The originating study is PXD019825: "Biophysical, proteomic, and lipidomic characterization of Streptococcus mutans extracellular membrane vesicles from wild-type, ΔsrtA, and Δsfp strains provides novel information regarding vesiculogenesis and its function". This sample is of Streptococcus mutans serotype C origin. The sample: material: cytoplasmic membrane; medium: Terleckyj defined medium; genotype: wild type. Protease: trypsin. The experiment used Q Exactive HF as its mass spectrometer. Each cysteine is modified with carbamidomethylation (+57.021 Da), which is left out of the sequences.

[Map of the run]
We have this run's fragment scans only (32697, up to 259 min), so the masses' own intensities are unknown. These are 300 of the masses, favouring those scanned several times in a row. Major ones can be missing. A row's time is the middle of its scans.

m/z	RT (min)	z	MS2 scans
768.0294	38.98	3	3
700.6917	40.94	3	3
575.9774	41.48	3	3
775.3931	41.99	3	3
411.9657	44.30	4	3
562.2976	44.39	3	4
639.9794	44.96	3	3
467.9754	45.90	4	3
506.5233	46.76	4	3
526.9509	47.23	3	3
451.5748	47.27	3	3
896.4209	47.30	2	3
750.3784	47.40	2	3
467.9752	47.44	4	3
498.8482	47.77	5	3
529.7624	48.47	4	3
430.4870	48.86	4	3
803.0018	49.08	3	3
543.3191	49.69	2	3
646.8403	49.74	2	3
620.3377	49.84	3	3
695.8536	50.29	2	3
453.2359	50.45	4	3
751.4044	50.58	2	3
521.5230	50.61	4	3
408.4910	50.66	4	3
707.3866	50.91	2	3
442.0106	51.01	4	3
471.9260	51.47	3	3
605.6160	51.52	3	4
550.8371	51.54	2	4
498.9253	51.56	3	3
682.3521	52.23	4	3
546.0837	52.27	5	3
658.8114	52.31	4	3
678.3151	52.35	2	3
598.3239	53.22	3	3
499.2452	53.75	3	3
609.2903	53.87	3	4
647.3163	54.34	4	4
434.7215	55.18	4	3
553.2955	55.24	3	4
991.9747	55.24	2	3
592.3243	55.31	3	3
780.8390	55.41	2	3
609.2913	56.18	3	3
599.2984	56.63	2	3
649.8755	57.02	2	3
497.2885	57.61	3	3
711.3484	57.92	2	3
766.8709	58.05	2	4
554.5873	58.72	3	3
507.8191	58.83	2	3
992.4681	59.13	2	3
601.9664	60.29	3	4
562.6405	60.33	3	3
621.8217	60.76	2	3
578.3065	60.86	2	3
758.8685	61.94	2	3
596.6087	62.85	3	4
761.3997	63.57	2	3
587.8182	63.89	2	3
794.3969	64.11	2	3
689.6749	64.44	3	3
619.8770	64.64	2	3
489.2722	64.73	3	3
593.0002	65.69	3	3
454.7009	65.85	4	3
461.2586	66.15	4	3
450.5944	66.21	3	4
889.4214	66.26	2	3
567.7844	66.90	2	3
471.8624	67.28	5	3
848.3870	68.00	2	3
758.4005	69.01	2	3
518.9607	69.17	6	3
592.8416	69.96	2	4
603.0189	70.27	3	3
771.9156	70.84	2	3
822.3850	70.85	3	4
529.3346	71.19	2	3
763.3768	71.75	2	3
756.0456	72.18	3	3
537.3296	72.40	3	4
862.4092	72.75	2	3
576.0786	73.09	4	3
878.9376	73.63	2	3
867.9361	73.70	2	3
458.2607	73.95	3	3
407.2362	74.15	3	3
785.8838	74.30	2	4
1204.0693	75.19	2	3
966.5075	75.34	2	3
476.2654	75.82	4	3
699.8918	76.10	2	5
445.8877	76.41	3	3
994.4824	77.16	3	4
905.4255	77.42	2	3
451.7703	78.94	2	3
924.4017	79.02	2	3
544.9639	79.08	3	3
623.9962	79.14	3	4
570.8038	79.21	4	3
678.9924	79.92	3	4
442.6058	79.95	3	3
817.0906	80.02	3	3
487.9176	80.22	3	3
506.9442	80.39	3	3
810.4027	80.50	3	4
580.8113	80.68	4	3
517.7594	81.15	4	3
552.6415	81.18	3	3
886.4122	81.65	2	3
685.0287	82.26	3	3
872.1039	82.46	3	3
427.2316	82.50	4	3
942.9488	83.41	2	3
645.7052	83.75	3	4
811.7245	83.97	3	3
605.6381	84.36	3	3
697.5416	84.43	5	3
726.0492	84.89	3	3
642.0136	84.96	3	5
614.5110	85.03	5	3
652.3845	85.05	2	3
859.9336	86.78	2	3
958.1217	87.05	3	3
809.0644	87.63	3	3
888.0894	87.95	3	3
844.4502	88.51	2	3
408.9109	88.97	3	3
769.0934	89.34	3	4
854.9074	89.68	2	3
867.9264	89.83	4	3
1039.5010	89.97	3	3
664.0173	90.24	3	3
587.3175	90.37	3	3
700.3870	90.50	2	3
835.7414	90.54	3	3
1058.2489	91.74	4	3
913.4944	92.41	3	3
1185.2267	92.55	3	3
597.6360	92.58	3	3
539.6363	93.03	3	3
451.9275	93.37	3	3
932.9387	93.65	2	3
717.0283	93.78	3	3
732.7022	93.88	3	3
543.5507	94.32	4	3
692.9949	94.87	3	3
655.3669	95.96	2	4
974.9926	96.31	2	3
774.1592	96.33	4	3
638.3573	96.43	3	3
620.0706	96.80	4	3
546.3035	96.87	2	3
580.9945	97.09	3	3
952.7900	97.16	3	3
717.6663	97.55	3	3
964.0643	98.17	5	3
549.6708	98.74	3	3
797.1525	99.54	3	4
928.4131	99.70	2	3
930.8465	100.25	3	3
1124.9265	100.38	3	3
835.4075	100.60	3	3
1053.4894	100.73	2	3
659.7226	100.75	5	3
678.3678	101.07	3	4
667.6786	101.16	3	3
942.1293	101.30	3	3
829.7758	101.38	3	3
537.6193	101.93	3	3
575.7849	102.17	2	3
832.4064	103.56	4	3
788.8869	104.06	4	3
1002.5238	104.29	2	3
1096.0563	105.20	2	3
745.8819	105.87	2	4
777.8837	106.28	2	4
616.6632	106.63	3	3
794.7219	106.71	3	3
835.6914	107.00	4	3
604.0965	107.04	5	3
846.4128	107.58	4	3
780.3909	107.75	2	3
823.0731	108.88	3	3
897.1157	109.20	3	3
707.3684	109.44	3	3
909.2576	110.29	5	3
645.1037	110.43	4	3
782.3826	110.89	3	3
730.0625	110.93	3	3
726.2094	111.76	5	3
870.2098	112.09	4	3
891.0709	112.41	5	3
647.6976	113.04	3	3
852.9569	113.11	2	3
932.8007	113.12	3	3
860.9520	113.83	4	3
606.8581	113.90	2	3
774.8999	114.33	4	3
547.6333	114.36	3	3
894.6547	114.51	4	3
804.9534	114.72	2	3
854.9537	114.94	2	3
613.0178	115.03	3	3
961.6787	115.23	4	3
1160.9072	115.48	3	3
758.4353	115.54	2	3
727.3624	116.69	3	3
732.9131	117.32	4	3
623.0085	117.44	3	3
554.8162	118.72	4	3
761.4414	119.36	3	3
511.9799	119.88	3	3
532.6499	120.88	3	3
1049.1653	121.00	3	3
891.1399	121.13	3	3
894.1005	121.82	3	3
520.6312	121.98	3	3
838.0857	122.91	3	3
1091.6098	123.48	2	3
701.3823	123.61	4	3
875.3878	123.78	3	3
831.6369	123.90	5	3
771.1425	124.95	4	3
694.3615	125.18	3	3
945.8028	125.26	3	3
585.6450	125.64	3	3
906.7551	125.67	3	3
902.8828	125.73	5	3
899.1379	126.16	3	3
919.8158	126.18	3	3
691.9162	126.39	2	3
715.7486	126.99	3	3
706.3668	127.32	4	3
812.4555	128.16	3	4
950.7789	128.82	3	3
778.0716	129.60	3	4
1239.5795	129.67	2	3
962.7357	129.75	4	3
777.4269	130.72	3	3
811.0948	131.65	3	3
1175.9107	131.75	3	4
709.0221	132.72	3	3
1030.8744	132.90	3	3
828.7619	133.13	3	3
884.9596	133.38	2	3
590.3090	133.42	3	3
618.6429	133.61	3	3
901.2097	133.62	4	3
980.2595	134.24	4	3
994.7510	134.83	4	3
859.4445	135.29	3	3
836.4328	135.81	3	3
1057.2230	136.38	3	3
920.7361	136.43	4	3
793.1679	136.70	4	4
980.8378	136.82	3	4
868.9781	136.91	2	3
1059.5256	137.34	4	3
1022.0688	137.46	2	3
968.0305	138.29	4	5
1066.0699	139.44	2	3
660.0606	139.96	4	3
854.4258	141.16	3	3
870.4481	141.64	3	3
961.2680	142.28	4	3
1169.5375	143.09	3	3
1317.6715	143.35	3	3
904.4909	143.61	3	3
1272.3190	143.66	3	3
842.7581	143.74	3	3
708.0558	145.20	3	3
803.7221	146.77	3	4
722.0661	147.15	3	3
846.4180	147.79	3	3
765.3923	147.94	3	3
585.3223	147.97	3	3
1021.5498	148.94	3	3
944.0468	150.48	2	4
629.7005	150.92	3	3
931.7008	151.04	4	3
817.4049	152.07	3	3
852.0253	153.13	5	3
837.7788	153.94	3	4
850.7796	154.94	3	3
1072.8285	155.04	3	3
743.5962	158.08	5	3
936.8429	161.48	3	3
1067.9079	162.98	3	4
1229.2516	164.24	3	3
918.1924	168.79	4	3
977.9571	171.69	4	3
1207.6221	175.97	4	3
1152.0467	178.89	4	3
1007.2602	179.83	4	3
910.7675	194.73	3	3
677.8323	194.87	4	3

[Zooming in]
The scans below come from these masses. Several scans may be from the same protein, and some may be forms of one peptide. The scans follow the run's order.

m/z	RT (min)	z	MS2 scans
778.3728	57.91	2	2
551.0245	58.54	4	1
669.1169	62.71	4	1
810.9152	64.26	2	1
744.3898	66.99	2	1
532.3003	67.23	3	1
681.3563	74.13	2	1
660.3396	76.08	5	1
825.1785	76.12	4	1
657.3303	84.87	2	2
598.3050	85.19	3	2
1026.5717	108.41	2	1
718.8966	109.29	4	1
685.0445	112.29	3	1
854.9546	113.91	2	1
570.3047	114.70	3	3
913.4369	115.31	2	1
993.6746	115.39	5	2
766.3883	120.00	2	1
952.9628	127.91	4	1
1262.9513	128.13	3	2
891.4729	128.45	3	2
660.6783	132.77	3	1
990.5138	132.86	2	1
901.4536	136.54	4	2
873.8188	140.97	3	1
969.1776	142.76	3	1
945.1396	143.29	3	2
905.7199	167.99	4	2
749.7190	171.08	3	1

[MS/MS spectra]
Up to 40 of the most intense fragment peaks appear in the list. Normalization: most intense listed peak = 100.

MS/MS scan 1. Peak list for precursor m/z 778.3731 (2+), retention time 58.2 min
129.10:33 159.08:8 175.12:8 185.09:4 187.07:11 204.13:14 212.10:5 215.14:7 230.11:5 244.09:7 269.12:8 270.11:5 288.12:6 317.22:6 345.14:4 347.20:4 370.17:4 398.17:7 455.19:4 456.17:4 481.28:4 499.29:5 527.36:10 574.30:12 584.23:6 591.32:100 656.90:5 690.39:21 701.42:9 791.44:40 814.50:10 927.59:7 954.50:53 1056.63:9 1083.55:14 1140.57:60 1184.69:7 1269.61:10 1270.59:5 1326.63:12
Potential peptides:
1. GATGEGEYTVPFTAR (very strong, 99%)
Ions assigned:
y5: 591.32
y10: 1140.57
y8: 954.50
y7: 791.44
y6: 690.39
y9: 1083.55
y5-NH3: 574.30
y12: 1326.63
int(GE): 187.07
y11: 1269.61
int(TG): 159.08
b4-H2O: 269.12
y1: 175.12
int(GEG): 244.09
b5-H2O: 398.17
int(TGE): 288.12
b7-H2O: 584.23
b3: 230.11
b3-H2O: 212.10
int(TGE-H2O): 270.11
y3: 347.20
int(TGEG): 345.14
b6-H2O: 455.19
Apparently also in the isolation window: EIKQEIISSPLIGK (2+), giving y2 204.13, y3 317.22, b4 499.29, y5 527.36, y7 701.42, y8 814.50, y9 927.59, y10 1056.63, y11 1184.69

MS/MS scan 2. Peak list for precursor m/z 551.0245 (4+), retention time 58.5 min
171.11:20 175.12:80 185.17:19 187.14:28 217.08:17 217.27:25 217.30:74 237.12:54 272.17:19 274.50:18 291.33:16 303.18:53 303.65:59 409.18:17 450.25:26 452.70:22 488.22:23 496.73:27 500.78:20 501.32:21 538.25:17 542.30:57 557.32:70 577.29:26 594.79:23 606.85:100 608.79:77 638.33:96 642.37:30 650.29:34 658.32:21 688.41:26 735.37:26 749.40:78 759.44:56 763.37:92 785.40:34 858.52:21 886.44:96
Potential peptides:
1. DRYGSTHSAQIVTFSTFGAR (very strong, 99%)
Ions assigned:
y6: 638.33
y8: 886.44
y1: 175.12
b11++: 608.79
y3: 303.18
y7: 785.40
y4: 450.25
b9++: 488.22
b8++: 452.70
b12++: 658.32

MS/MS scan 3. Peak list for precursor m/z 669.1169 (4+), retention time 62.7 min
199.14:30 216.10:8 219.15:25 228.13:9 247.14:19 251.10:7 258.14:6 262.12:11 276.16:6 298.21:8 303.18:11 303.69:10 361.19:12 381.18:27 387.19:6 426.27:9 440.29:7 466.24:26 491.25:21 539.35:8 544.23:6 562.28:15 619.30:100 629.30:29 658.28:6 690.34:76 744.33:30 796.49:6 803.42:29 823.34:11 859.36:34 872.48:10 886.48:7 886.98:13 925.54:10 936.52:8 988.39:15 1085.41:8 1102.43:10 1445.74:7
Potential peptides:
1. VVVQLKEEKEQTVGGFVLAGASQEK (very strong, 99%)
Ions assigned:
y6: 619.30
y7: 690.34
b2: 199.14
y8: 803.42
y4: 491.25
y5: 562.28
b16++ 13C: 886.98
int(GGF): 262.12
b8: 925.54
int(VQ): 228.13
b4: 426.27
b5: 539.35
int(SQ): 216.10
b3: 298.21
int(VVQL): 440.29
b16++: 886.48
b7: 796.49
y3-NH3: 387.19
y2-H2O: 258.14
y2: 276.16
Apparently also in the isolation window: VFNPPADYNEDDYYQR (3+), giving b2 247.14, y2 303.18, b3 361.19, y3 466.24, y4 629.30, y5 744.33, y6 859.36

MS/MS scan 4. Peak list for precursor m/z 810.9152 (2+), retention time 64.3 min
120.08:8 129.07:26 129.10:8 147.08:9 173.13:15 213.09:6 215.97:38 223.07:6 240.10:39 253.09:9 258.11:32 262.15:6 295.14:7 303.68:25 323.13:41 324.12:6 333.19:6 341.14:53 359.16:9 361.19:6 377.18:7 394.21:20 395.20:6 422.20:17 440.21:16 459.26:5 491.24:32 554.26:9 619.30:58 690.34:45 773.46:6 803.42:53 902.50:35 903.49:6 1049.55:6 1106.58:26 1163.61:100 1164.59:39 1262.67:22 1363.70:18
Relative to scan 3, this peptide measures about 1052.62 Da lighter. Recurring here: scan 3's y4, y6, y7 and y8.
Potential peptides:
1. EQTVGGFVLAGASQEK (very strong, 99%)
Ions assigned:
y12: 1163.61
y6: 619.30
b3-H2O: 341.14
y8: 803.42
y7: 690.34
b2-H2O: 240.10
y9: 902.50
b2: 258.11
y4: 491.24
int(AG): 129.07
y11: 1106.58
y13: 1262.67
y14: 1363.70
b4-H2O: 440.21
b6-H2O: 554.26
b3: 359.16
imm. F: 120.08
y1-H2O: 129.10
y10: 1049.55
int(VGGF): 361.19

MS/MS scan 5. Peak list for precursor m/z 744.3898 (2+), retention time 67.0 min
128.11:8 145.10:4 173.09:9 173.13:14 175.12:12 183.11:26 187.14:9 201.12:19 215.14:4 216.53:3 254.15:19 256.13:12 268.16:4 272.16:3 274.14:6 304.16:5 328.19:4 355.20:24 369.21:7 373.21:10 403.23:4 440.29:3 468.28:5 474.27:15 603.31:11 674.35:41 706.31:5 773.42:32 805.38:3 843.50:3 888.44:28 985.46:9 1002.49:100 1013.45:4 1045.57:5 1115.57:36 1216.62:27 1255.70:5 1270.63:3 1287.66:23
Potential peptides:
1. VTATINDVAEAVER (very strong, 99%)
Ions assigned:
y9: 1002.49
y6: 674.35
y10: 1115.57
y7: 773.42
y8: 888.44
y11: 1216.62
b2-H2O: 183.11
b4-H2O: 355.20
y12: 1287.66
b3-H2O: 254.15
b2: 201.12
y4: 474.27
a2: 173.13
int(TAT-H2O): 256.13
y1: 175.12
y5: 603.31
b4: 373.21
int(TI-CO): 187.14
y9-NH3: 985.46
int(TA): 173.09
int(TAT): 274.14
y2: 304.16
b5-H2O: 468.28
int(TA-CO): 145.10
y3: 403.23
int(TI): 215.14
b3: 272.16
y12-NH3: 1270.63

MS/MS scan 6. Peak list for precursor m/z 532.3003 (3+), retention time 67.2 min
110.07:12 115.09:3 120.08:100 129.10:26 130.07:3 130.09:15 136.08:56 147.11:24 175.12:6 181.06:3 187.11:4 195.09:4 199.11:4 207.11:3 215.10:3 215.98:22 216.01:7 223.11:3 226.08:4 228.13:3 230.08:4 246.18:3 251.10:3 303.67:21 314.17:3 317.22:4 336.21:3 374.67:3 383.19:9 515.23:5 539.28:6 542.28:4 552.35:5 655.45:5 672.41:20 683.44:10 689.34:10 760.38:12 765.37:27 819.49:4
Potential peptides:
1. KLNITLFPETYQK (strong, 90%)
Ions assigned:
imm. F: 120.08
imm. Y: 136.08
y6: 765.37
y1-H2O: 129.10
y1: 147.11
y1-NH3: 130.09
b6: 683.44
y6++: 383.19
y4: 539.28
b5-H2O: 552.35
a6: 655.45
y6-NH3++: 374.67
int(LN): 228.13

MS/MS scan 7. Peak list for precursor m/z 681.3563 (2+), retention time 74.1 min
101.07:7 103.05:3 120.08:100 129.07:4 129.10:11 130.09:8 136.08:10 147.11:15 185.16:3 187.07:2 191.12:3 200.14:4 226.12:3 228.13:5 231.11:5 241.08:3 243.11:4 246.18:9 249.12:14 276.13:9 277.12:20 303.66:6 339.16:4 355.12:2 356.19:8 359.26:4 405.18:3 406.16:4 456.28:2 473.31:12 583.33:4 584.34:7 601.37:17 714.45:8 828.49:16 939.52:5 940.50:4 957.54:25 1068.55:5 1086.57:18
Potential peptides:
1. GAFEENIQNLVK (very strong, 99%)
Ions assigned:
imm. F: 120.08
y8: 957.54
int(FE): 277.12
y9: 1086.57
y5: 601.37
y7: 828.49
y1: 147.11
int(FE-CO): 249.12
y4: 473.31
y1-H2O: 129.10
y2: 246.18
b3: 276.13
y1-NH3: 130.09
y6: 714.45
int(NIQ): 356.19
y5-NH3: 584.34
a2: 101.07
y8-H2O: 939.52
int(NI): 228.13
y8-NH3: 940.50
y3: 359.26
int(NI-CO): 200.14
int(FEE): 406.16
b2: 129.07
int(QN): 243.11
b4: 405.18
y4-NH3: 456.28

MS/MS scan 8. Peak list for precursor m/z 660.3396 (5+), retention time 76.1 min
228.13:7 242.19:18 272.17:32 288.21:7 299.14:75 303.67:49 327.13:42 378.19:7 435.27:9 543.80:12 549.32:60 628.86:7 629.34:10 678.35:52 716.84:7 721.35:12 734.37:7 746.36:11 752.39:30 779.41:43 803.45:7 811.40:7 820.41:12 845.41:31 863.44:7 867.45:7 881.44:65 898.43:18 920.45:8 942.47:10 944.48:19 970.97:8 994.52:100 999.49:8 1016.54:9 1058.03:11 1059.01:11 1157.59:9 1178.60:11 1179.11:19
Potential peptides:
1. IKPSRFEEVVATTSLNRPGASDYTENFIR (strong, 90%)
Ions assigned:
y4: 549.32
y5: 678.35
y6: 779.41
b22++ 13C: 1179.11
b2: 242.19
b9++: 543.80
b22++: 1178.60
y7: 942.47
y3: 435.27
y17++: 970.97
y16++: 920.45
b11++: 628.86
y14-H2O++: 811.40
y2: 288.21

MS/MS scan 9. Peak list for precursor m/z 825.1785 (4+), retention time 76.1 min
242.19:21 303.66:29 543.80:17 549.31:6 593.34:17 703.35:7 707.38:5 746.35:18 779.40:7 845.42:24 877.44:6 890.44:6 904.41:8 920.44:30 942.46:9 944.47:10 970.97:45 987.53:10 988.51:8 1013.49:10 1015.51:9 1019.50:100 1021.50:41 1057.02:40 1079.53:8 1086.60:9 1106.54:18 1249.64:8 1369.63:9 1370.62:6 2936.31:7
Same neutral mass as scan 8, in a different charge state and at about the same time. The peaks in common include that scan's b2, b9++, y4, y6, y7, y16++ and y17++.
Potential peptides:
1. IKPSRFEEVVATTSLNRPGASDYTENFIR (strong, 90%)
Ions assigned:
y27+++: 1019.50
y17++: 970.97
y18++: 1021.50
y19++: 1057.02
y16++: 920.44
b2: 242.19
y20++: 1106.54
int(PSRFEE): 746.35
b9++: 543.80
b10++: 593.34
b8: 987.53
b9: 1086.60
y7: 942.46
y12: 1369.63
y6: 779.40
y4: 549.31

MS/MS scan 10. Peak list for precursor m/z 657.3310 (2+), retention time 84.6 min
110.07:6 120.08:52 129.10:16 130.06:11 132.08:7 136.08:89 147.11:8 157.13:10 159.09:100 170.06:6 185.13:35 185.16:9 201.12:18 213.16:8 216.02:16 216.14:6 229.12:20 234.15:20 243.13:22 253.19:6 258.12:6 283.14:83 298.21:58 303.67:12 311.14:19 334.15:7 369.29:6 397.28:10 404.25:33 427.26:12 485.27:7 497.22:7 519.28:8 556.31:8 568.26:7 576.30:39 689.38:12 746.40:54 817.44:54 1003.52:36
Potential peptides:
1. YFWAGIGDGISK (very strong, 99%)
Ions assigned:
imm. W: 159.09
imm. Y: 136.08
a2: 283.14
y9: 817.44
y8: 746.40
imm. F: 120.08
y6: 576.30
y10: 1003.52
y4: 404.25
y2: 234.15
b2: 311.14
int(IS): 201.12
y1-H2O: 129.10
y7: 689.38
y5: 519.28
y1: 147.11
int(FW): 334.15
b3: 497.22
b4: 568.26
y2-H2O: 216.14
int(WA): 258.12

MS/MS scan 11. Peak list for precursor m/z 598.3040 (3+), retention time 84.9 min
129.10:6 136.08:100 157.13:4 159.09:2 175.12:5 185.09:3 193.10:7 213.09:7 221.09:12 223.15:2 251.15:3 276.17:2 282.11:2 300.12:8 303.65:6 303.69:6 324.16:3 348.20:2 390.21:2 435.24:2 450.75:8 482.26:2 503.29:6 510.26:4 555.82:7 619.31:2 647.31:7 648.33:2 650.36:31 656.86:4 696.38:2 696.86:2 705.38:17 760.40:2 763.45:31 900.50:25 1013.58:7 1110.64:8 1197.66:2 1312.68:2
Potential peptides:
1. YGYPDSPLHIFINTR (very strong, 99%)
Ions assigned:
imm. Y: 136.08
y5: 650.36
y6: 763.45
y7: 900.50
y12++: 705.38
b2: 221.09
y9: 1110.64
int(PDS): 300.12
y7++: 450.75
y9++: 555.82
int(PDSPLH): 647.31
y8: 1013.58
a2: 193.10
int(PD): 213.09
y4: 503.29
y1: 175.12
y11++: 656.86
int(PDSPL): 510.26
int(LH): 251.15
int(SP): 185.09
y12-H2O++: 696.38
y3: 390.21
y12-NH3++: 696.86
int(PLH): 348.20
int(LH-CO): 223.15
y11: 1312.68
y10: 1197.66
y2: 276.17
int(PDS-H2O): 282.11

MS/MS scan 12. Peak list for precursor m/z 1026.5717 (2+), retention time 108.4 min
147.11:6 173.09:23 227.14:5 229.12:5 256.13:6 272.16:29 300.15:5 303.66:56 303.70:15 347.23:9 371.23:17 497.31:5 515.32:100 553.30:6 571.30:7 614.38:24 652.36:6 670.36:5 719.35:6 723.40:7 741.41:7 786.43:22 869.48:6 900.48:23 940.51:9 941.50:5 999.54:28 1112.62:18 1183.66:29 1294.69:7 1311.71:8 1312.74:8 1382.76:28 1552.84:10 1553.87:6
Potential peptides:
1. TAVVEGLAQAIVNGDVPASIK (very strong, 99%)
Ions assigned:
y5: 515.32
b3: 272.16
y12: 1183.66
y14: 1382.76
y10: 999.54
y6: 614.38
b2: 173.09
y9: 900.48
y8: 786.43
y11: 1112.62
b4: 371.23
y16: 1552.84
b10: 940.51
y3: 347.23
y13: 1311.71
b8-H2O: 723.40
b8: 741.41
y13-NH3: 1294.69
b7-H2O: 652.36
int(PAS): 256.13
y1: 147.11
b9: 869.48
int(VE): 229.12
int(EGL): 300.15
y5-H2O: 497.31

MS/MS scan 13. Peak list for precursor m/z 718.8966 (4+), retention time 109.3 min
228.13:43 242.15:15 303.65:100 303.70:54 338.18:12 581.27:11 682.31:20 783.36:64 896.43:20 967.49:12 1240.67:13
Potential peptides:
1. LQELGLTKEDIPKIVEVALTTNEYR (strong, 90%)
Ions assigned:
y6: 783.36
y7: 896.43
y5: 682.31
b2: 242.15
b11: 1240.67
y8: 967.49
y2: 338.18
y4: 581.27

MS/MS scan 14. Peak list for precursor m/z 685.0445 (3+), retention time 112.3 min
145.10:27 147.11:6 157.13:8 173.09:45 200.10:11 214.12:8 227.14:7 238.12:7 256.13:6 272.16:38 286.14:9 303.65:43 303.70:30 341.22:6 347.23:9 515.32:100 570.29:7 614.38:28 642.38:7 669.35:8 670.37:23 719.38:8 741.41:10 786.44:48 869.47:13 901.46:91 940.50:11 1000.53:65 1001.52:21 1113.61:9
Compared with scan 12, this peptide measures about 0.98 Da heavier. The peaks in common include scan 12's b8, b9, b10, y1, y3, y5, y6 and y8. Moved by the same mass: scan 12's y9 to 901.46, y10 to 1000.53, y11 to 1113.61.
Potential peptides:
1. TAVVEGLAQAIVN(+0.98)GDVPASIK (very strong, 99%)
Ions assigned:
y5: 515.32
y9: 901.46
y10: 1000.53
y8: 786.44
b2: 173.09
b3: 272.16
y6: 614.38
a2: 145.10
b7: 670.37
b9: 869.47
int(AQ): 200.10
b10: 940.50
b8: 741.41
y3: 347.23
int(VEG): 286.14
y11: 1113.61
int(PAS-H2O): 238.12
int(PAS): 256.13
y1: 147.11

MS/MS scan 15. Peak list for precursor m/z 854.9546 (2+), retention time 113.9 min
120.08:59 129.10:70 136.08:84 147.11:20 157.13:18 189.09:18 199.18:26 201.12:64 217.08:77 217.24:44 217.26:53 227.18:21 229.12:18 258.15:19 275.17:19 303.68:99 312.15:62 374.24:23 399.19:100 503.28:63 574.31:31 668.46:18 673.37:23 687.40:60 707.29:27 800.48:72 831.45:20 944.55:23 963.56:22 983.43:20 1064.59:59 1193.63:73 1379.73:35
Potential peptides:
1. DTLSVETYLLAEVQK (very strong, 99%)
Ions assigned:
b4-H2O: 399.19
imm. Y: 136.08
b2: 217.08
y10: 1193.63
y7: 800.48
y1-H2O: 129.10
int(LS): 201.12
y4: 503.28
b3-H2O: 312.15
y6: 687.40
y9: 1064.59
y12: 1379.73
y5: 574.31
y3: 374.24
y8: 963.56
y1: 147.11
y2: 275.17
y2-NH3: 258.15
a2: 189.09
int(VE): 229.12

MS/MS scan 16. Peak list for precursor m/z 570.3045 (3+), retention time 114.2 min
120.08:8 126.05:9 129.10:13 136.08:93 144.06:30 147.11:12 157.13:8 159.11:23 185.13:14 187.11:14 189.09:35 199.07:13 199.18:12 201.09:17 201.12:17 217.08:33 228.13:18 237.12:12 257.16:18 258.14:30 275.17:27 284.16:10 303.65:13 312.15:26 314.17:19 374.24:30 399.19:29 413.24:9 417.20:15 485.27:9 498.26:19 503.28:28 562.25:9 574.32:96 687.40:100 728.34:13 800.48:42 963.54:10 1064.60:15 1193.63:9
Same neutral mass as scan 15, at another charge and at about the same time. Shared peaks include that scan's y3, y4, y5, y6, y7, y8, y9 and y10.
Potential peptides:
1. DTLSVETYLLAEVQK (very strong, 99%)
Ions assigned:
y6: 687.40
y5: 574.32
imm. Y: 136.08
y7: 800.48
a2: 189.09
b2: 217.08
y2-NH3: 258.14
y3: 374.24
b4-H2O: 399.19
y4: 503.28
y2: 275.17
b3-H2O: 312.15
int(SV-CO): 159.11
b5-H2O: 498.26
int(LAE): 314.17
y2-H2O: 257.16
int(VQ): 228.13
int(LS): 201.12
int(AE): 201.09
y9: 1064.60
b4: 417.20
int(LA): 185.13
int(SV): 187.11
b2-H2O: 199.07
b7-H2O: 728.34
y1-H2O: 129.10
y1: 147.11
y8: 963.54
y4-H2O: 485.27
int(LAEV): 413.24
y10: 1193.63
int(LA-CO): 157.13

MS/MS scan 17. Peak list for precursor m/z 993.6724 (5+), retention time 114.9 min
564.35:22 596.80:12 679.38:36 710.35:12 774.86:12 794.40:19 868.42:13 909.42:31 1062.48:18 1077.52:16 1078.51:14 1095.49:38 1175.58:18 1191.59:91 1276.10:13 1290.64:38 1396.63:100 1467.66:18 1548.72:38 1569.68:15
Potential peptides: no reliable match

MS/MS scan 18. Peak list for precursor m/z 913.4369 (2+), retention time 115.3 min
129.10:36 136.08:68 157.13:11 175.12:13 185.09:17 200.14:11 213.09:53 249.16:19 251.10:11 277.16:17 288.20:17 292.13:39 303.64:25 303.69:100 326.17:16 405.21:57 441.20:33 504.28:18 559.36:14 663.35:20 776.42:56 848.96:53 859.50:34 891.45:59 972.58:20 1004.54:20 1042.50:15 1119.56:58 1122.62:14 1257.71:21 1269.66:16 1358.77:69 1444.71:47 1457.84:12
Potential peptides:
1. YSMPDIDIDLPDIYR (very strong, 99%)
Ions assigned:
imm. Y: 136.08
y7: 891.45
y9: 1119.56
y6: 776.42
y12: 1444.71
int(PDID): 441.20
y8: 1004.54
y5: 663.35
int(PDI): 326.17
y1: 175.12
b2: 251.10

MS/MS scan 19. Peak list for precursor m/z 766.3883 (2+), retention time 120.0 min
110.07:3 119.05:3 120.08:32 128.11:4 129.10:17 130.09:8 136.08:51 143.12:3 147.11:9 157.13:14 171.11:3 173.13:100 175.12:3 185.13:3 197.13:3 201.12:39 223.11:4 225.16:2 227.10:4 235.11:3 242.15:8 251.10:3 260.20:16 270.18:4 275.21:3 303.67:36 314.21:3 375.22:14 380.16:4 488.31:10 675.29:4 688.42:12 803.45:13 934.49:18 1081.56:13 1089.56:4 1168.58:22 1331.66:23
Potential peptides:
1. TVYSFMDSLIDLK (very strong, 99%)
Ions assigned:
a2: 173.13
imm. Y: 136.08
b2: 201.12
imm. F: 120.08
y11: 1331.66
y10: 1168.58
y8: 934.49
y1-H2O: 129.10
y2: 260.20
y3: 375.22
y9: 1081.56
y7: 803.45
y6: 688.42
y4: 488.31
y1: 147.11
y1-NH3: 130.09
int(YS-CO): 223.11
int(YS): 251.10
int(SLI): 314.21
int(SF): 235.11

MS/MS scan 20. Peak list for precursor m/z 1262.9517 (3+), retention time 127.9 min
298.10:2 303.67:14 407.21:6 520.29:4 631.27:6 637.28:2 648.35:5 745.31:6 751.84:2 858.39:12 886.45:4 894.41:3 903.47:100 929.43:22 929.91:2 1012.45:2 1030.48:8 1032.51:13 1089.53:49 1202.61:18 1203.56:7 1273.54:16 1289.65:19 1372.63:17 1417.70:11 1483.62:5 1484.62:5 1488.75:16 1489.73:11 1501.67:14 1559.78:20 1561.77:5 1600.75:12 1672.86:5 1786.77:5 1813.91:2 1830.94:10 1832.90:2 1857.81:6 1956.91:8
Potential peptides:
1. HCYGINLATGDAVEVGEAVGTIAAQSIGEPGTQLTMR (very strong, 99%)
Ions assigned:
y8: 903.47
y10: 1089.53
b8: 929.43
y15: 1559.78
y12: 1289.65
y11: 1202.61
b13: 1372.63
y14: 1488.75
b12: 1273.54
b14: 1501.67
y9: 1032.51
b7: 858.39
b15: 1600.75
y13: 1417.70
y18: 1830.94
b19: 1956.91
b9: 1030.48
b18: 1857.81
b6: 745.31
b5: 631.27
y3: 407.21
b17: 1786.77
y5: 648.35
b14-NH3: 1484.62
y16: 1672.86
y4: 520.29
y8-NH3: 886.45
b9-H2O: 1012.45
b2: 298.10
b12++: 637.28
y18-NH3: 1813.91

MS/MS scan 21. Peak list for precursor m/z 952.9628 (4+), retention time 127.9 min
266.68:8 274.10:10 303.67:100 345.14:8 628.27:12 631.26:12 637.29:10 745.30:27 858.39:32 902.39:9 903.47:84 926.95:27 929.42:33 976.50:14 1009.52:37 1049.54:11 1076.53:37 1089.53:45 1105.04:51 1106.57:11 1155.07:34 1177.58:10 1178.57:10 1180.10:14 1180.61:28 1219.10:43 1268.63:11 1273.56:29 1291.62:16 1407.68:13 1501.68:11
Potential peptides:
1. HCYGINLATGDAVEVGEAVGTIAAQSIGEPGTQLTMR with a sodium ion in place of a proton (+21.982 Da); the site is not settled (weak, 40%)
Ions assigned:
y8: 903.47
y22++: 1105.04
y24++: 1219.10
y21++: 1076.53
b8: 929.42
b7: 858.39
b12: 1273.56
b6: 745.30
y18++: 926.95
y19++: 976.50
b5: 631.26
b12-H2O++: 628.27
y25++: 1268.63
b14: 1501.68
int(TGD): 274.10
b12++: 637.29
int(ATGD): 345.14

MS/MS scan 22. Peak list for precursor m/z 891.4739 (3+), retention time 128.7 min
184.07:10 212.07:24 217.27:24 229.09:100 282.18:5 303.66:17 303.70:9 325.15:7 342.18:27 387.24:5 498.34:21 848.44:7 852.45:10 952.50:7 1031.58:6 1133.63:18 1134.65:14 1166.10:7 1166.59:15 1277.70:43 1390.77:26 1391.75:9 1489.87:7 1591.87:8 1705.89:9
Potential peptides: unassigned

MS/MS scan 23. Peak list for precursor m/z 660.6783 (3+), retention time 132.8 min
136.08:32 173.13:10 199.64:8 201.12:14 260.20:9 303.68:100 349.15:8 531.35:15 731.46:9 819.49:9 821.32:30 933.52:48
Potential peptides:
1. YGQEEVDLIDSSIASILK (strong, 90%)
Ions assigned:
y9: 933.52
imm. Y: 136.08
b7: 821.32
y5: 531.35
int(SI): 201.12
int(SI-CO): 173.13
y2: 260.20
y7: 731.46
b3: 349.15

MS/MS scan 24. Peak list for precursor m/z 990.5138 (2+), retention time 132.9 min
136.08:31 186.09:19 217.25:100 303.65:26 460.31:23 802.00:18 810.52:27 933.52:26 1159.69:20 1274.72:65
Potential peptides:
1. YGQEEVDLIDSSIASILK (weak, 60%)
Ions assigned:
y12: 1274.72
imm. Y: 136.08
y9: 933.52
y4: 460.31
y11: 1159.69
int(GQ): 186.09

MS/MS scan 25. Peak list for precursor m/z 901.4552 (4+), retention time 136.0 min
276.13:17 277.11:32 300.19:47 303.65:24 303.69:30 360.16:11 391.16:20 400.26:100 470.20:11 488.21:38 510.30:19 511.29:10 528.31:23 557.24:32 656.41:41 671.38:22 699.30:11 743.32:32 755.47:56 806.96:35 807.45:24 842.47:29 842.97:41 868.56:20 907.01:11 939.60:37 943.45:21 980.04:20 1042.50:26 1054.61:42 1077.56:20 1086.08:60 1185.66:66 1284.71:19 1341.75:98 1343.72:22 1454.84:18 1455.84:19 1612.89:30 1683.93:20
Potential peptides: no peptide assigned

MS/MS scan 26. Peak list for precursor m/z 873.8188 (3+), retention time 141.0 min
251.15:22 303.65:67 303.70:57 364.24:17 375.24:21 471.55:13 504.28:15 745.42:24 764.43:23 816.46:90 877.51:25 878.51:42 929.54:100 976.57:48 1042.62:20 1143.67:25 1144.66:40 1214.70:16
Potential peptides:
1. HLIALTDLVEGNEATILAQIESIR (very strong, 99%)
Ions assigned:
y8: 929.54
y7: 816.46
b9: 976.57
y10: 1143.67
b8: 877.51
y6: 745.42
b7: 764.43
b2: 251.15
y3: 375.24
y9: 1042.62
b3: 364.24
y11: 1214.70
y4: 504.28

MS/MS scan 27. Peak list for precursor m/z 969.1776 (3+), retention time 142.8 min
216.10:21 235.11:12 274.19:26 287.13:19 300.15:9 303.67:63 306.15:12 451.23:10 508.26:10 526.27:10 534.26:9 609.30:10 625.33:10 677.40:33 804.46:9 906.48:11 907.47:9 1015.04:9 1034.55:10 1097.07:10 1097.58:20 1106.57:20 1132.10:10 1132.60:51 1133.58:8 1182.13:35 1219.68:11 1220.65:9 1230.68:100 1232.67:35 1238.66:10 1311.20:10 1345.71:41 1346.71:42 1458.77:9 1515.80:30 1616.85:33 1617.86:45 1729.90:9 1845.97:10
Potential peptides:
1. GSAAGSLVAYALDITGIDPVKNDLLFER (strong, 90%)
Ions assigned:
y10: 1230.68
y14 13C: 1617.86
y11 13C: 1346.71
y11: 1345.71
y5: 677.40
y14: 1616.85
y13: 1515.80
b3: 216.10
b23-NH3++: 1106.57
b4: 287.13
int(AY): 235.11
int(AYA): 306.15
y7: 906.48
b7-H2O: 526.27
y8: 1034.55
y20++: 1132.10
b8-H2O: 625.33
y3: 451.23
y18++: 1015.04
y12: 1458.77
int(ALD): 300.15

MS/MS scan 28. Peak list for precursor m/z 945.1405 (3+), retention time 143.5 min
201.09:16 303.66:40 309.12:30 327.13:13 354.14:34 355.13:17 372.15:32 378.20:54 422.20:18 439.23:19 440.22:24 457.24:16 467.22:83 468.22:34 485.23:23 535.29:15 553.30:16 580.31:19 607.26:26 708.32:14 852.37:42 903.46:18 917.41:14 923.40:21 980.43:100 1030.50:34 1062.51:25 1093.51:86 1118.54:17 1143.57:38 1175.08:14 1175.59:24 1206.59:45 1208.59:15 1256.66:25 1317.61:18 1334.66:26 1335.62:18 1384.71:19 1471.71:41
Potential peptides:
1. EAGNIILFFDEIHQILGAGSTGGDSGSK (very strong, 99%)
Ions assigned:
y12: 980.43
y13: 1093.51
b5-H2O: 467.22
y4: 378.20
y14: 1206.59
y10: 852.37
y16: 1471.71
b4-H2O: 354.14
b4: 372.15
y15: 1334.66
y7: 607.26
y23++ 13C: 1175.59
b5: 485.23
y11: 923.40
b6-H2O: 580.31
b27-NH3++: 1335.62
y15-NH3: 1317.61
y22++: 1118.54
b4-NH3: 355.13
b2: 201.09
a5: 457.24
y8: 708.32
y23++: 1175.08

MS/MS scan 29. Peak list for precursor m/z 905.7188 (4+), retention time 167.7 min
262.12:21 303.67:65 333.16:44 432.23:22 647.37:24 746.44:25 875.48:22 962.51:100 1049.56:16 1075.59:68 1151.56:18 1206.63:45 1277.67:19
Potential peptides:
1. FNAVIEFSHLSKEDLDEIVNLMLSEVNTTLAK (strong, 90%)
Ions assigned:
y9: 962.51
y10: 1075.59
y11: 1206.63
b3: 333.16
y7: 746.44
y6: 647.37
b4: 432.23
y8: 875.48
b2: 262.12

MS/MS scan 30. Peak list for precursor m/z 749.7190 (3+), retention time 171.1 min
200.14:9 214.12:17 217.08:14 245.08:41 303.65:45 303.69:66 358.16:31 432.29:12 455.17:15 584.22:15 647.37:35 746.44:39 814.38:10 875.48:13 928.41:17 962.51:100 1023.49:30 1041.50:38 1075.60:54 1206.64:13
Relative to scan 29, this peptide measures about 1372.71 Da lighter. Shared peaks include that scan's y6, y7, y8, y9, y10 and y11.
Potential peptides:
1. EDLDEIVNLMLSEVNTTLAK (very strong, 99%)
Ions assigned:
y9: 962.51
y10: 1075.60
b2: 245.08
y7: 746.44
b9: 1041.50
y6: 647.37
b3: 358.16
b9-H2O: 1023.49
int(VN): 214.12
b8: 928.41
b4-H2O: 455.17
b5-H2O: 584.22
a2: 217.08
y8: 875.48
y11: 1206.64
y4: 432.29
b7: 814.38
y2-H2O: 200.14

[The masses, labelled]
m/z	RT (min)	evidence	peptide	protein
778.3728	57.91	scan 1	GATGEGEYTVPFTAR	rpoC
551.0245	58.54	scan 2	DRYGSTHSAQIVTFSTFGAR	DNA polymerase III subunit alpha (A0AAX1K3L9)
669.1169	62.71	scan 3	VVVQLKEEKEQTVGGFVLAGASQEK	groES
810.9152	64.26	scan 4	EQTVGGFVLAGASQEK	groES
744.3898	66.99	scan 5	VTATINDVAEAVER	clp
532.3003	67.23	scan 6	KLNITLFPETYQK	DNA polymerase III subunit alpha (A0AAX1K3L9)
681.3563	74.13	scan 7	GAFEENIQNLVK	clp
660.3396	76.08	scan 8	IKPSRFEEVVATTSLNRPGASDYTENFIR	DNA polymerase III subunit alpha (A0AAX1K3L9)
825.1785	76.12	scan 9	IKPSRFEEVVATTSLNRPGASDYTENFIR	DNA polymerase III subunit alpha (A0AAX1K3L9)
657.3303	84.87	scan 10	YFWAGIGDGISK	Glycerol dehydrogenase (A0AAX1K409)
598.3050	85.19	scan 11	YGYPDSPLHIFINTR	Glycerol dehydrogenase (A0AAX1K409)
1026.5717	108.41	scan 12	TAVVEGLAQAIVNGDVPASIK	clp
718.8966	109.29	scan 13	LQELGLTKEDIPKIVEVALTTNEYR	Glycerol dehydrogenase (A0AAX1K409)
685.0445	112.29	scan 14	TAVVEGLAQAIVN(+0.98)GDVPASIK	clp
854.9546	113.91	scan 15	DTLSVETYLLAEVQK	rpoC
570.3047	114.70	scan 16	DTLSVETYLLAEVQK	rpoC
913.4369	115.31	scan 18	YSMPDIDIDLPDIYR	DNA polymerase III subunit alpha (A0AAX1K3L9)
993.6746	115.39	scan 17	unknown	-
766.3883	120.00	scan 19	TVYSFMDSLIDLK	DNA polymerase III subunit alpha (A0AAX1K3L9)
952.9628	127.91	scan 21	HCYGINLATGDAVEVGEAVGTIAAQSIGEPGTQLTMR plus a sodium ion in place of a proton (+21.982 Da), site not determined (only a guess)	rpoC, if the peptide is right
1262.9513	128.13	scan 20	HCYGINLATGDAVEVGEAVGTIAAQSIGEPGTQLTMR	rpoC
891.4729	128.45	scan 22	unknown	-
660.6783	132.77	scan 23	YGQEEVDLIDSSIASILK	DNA polymerase III subunit alpha (A0AAX1K3L9)
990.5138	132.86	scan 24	YGQEEVDLIDSSIASILK (uncertain)	DNA polymerase III subunit alpha (A0AAX1K3L9), if the peptide is right
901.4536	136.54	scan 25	unknown	-
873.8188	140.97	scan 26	HLIALTDLVEGNEATILAQIESIR	DNA polymerase III subunit alpha (A0AAX1K3L9)
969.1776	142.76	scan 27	GSAAGSLVAYALDITGIDPVKNDLLFER	DNA polymerase III subunit alpha (A0AAX1K3L9)
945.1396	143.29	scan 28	EAGNIILFFDEIHQILGAGSTGGDSGSK	clp
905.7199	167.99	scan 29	FNAVIEFSHLSKEDLDEIVNLMLSEVNTTLAK	clp
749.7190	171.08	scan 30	EDLDEIVNLMLSEVNTTLAK	clp

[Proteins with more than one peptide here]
- Scans 1, 15, 16 and 20: 3 peptides of DNA-directed RNA polymerase subunit beta' (rpoC, Q8DS47). These scans cover residues 902-938, 998-1012 and 1042-1056 of its 1209 residues. Scan 21 may belong here too.
- Scans 2, 6, 8, 9, 18, 19, 23, 26 and 27: 8 peptides of DNA polymerase III subunit alpha (IGS65_002345, A0AAX1K3L9). These scans cover residues 9-21, 302-329, 336-350, 359-378, 554-582, 585-602, 874-897 and 919-931 of its 1034 residues. Scan 24 may belong here too.
- Scans 3 and 4: 2 peptides of Co-chaperonin GroES (groES, A0AAX1K352). These scans cover residues 9-33 of its 95 residues.
- Scans 5, 7, 12, 14, 28, 29 and 30: 6 peptides of Clp-like ATP-dependent protease, ATP-binding subunit (clp, Q8DUH3). These scans cover residues 129-149, 169-180, 184-211, 377-390 and 602-633 of its 701 residues.
- Scans 10, 11 and 13: 3 peptides of Glycerol dehydrogenase (IGS65_001785, A0AAX1K409). These scans cover residues 140-154, 163-174 and 316-340 of its 363 residues.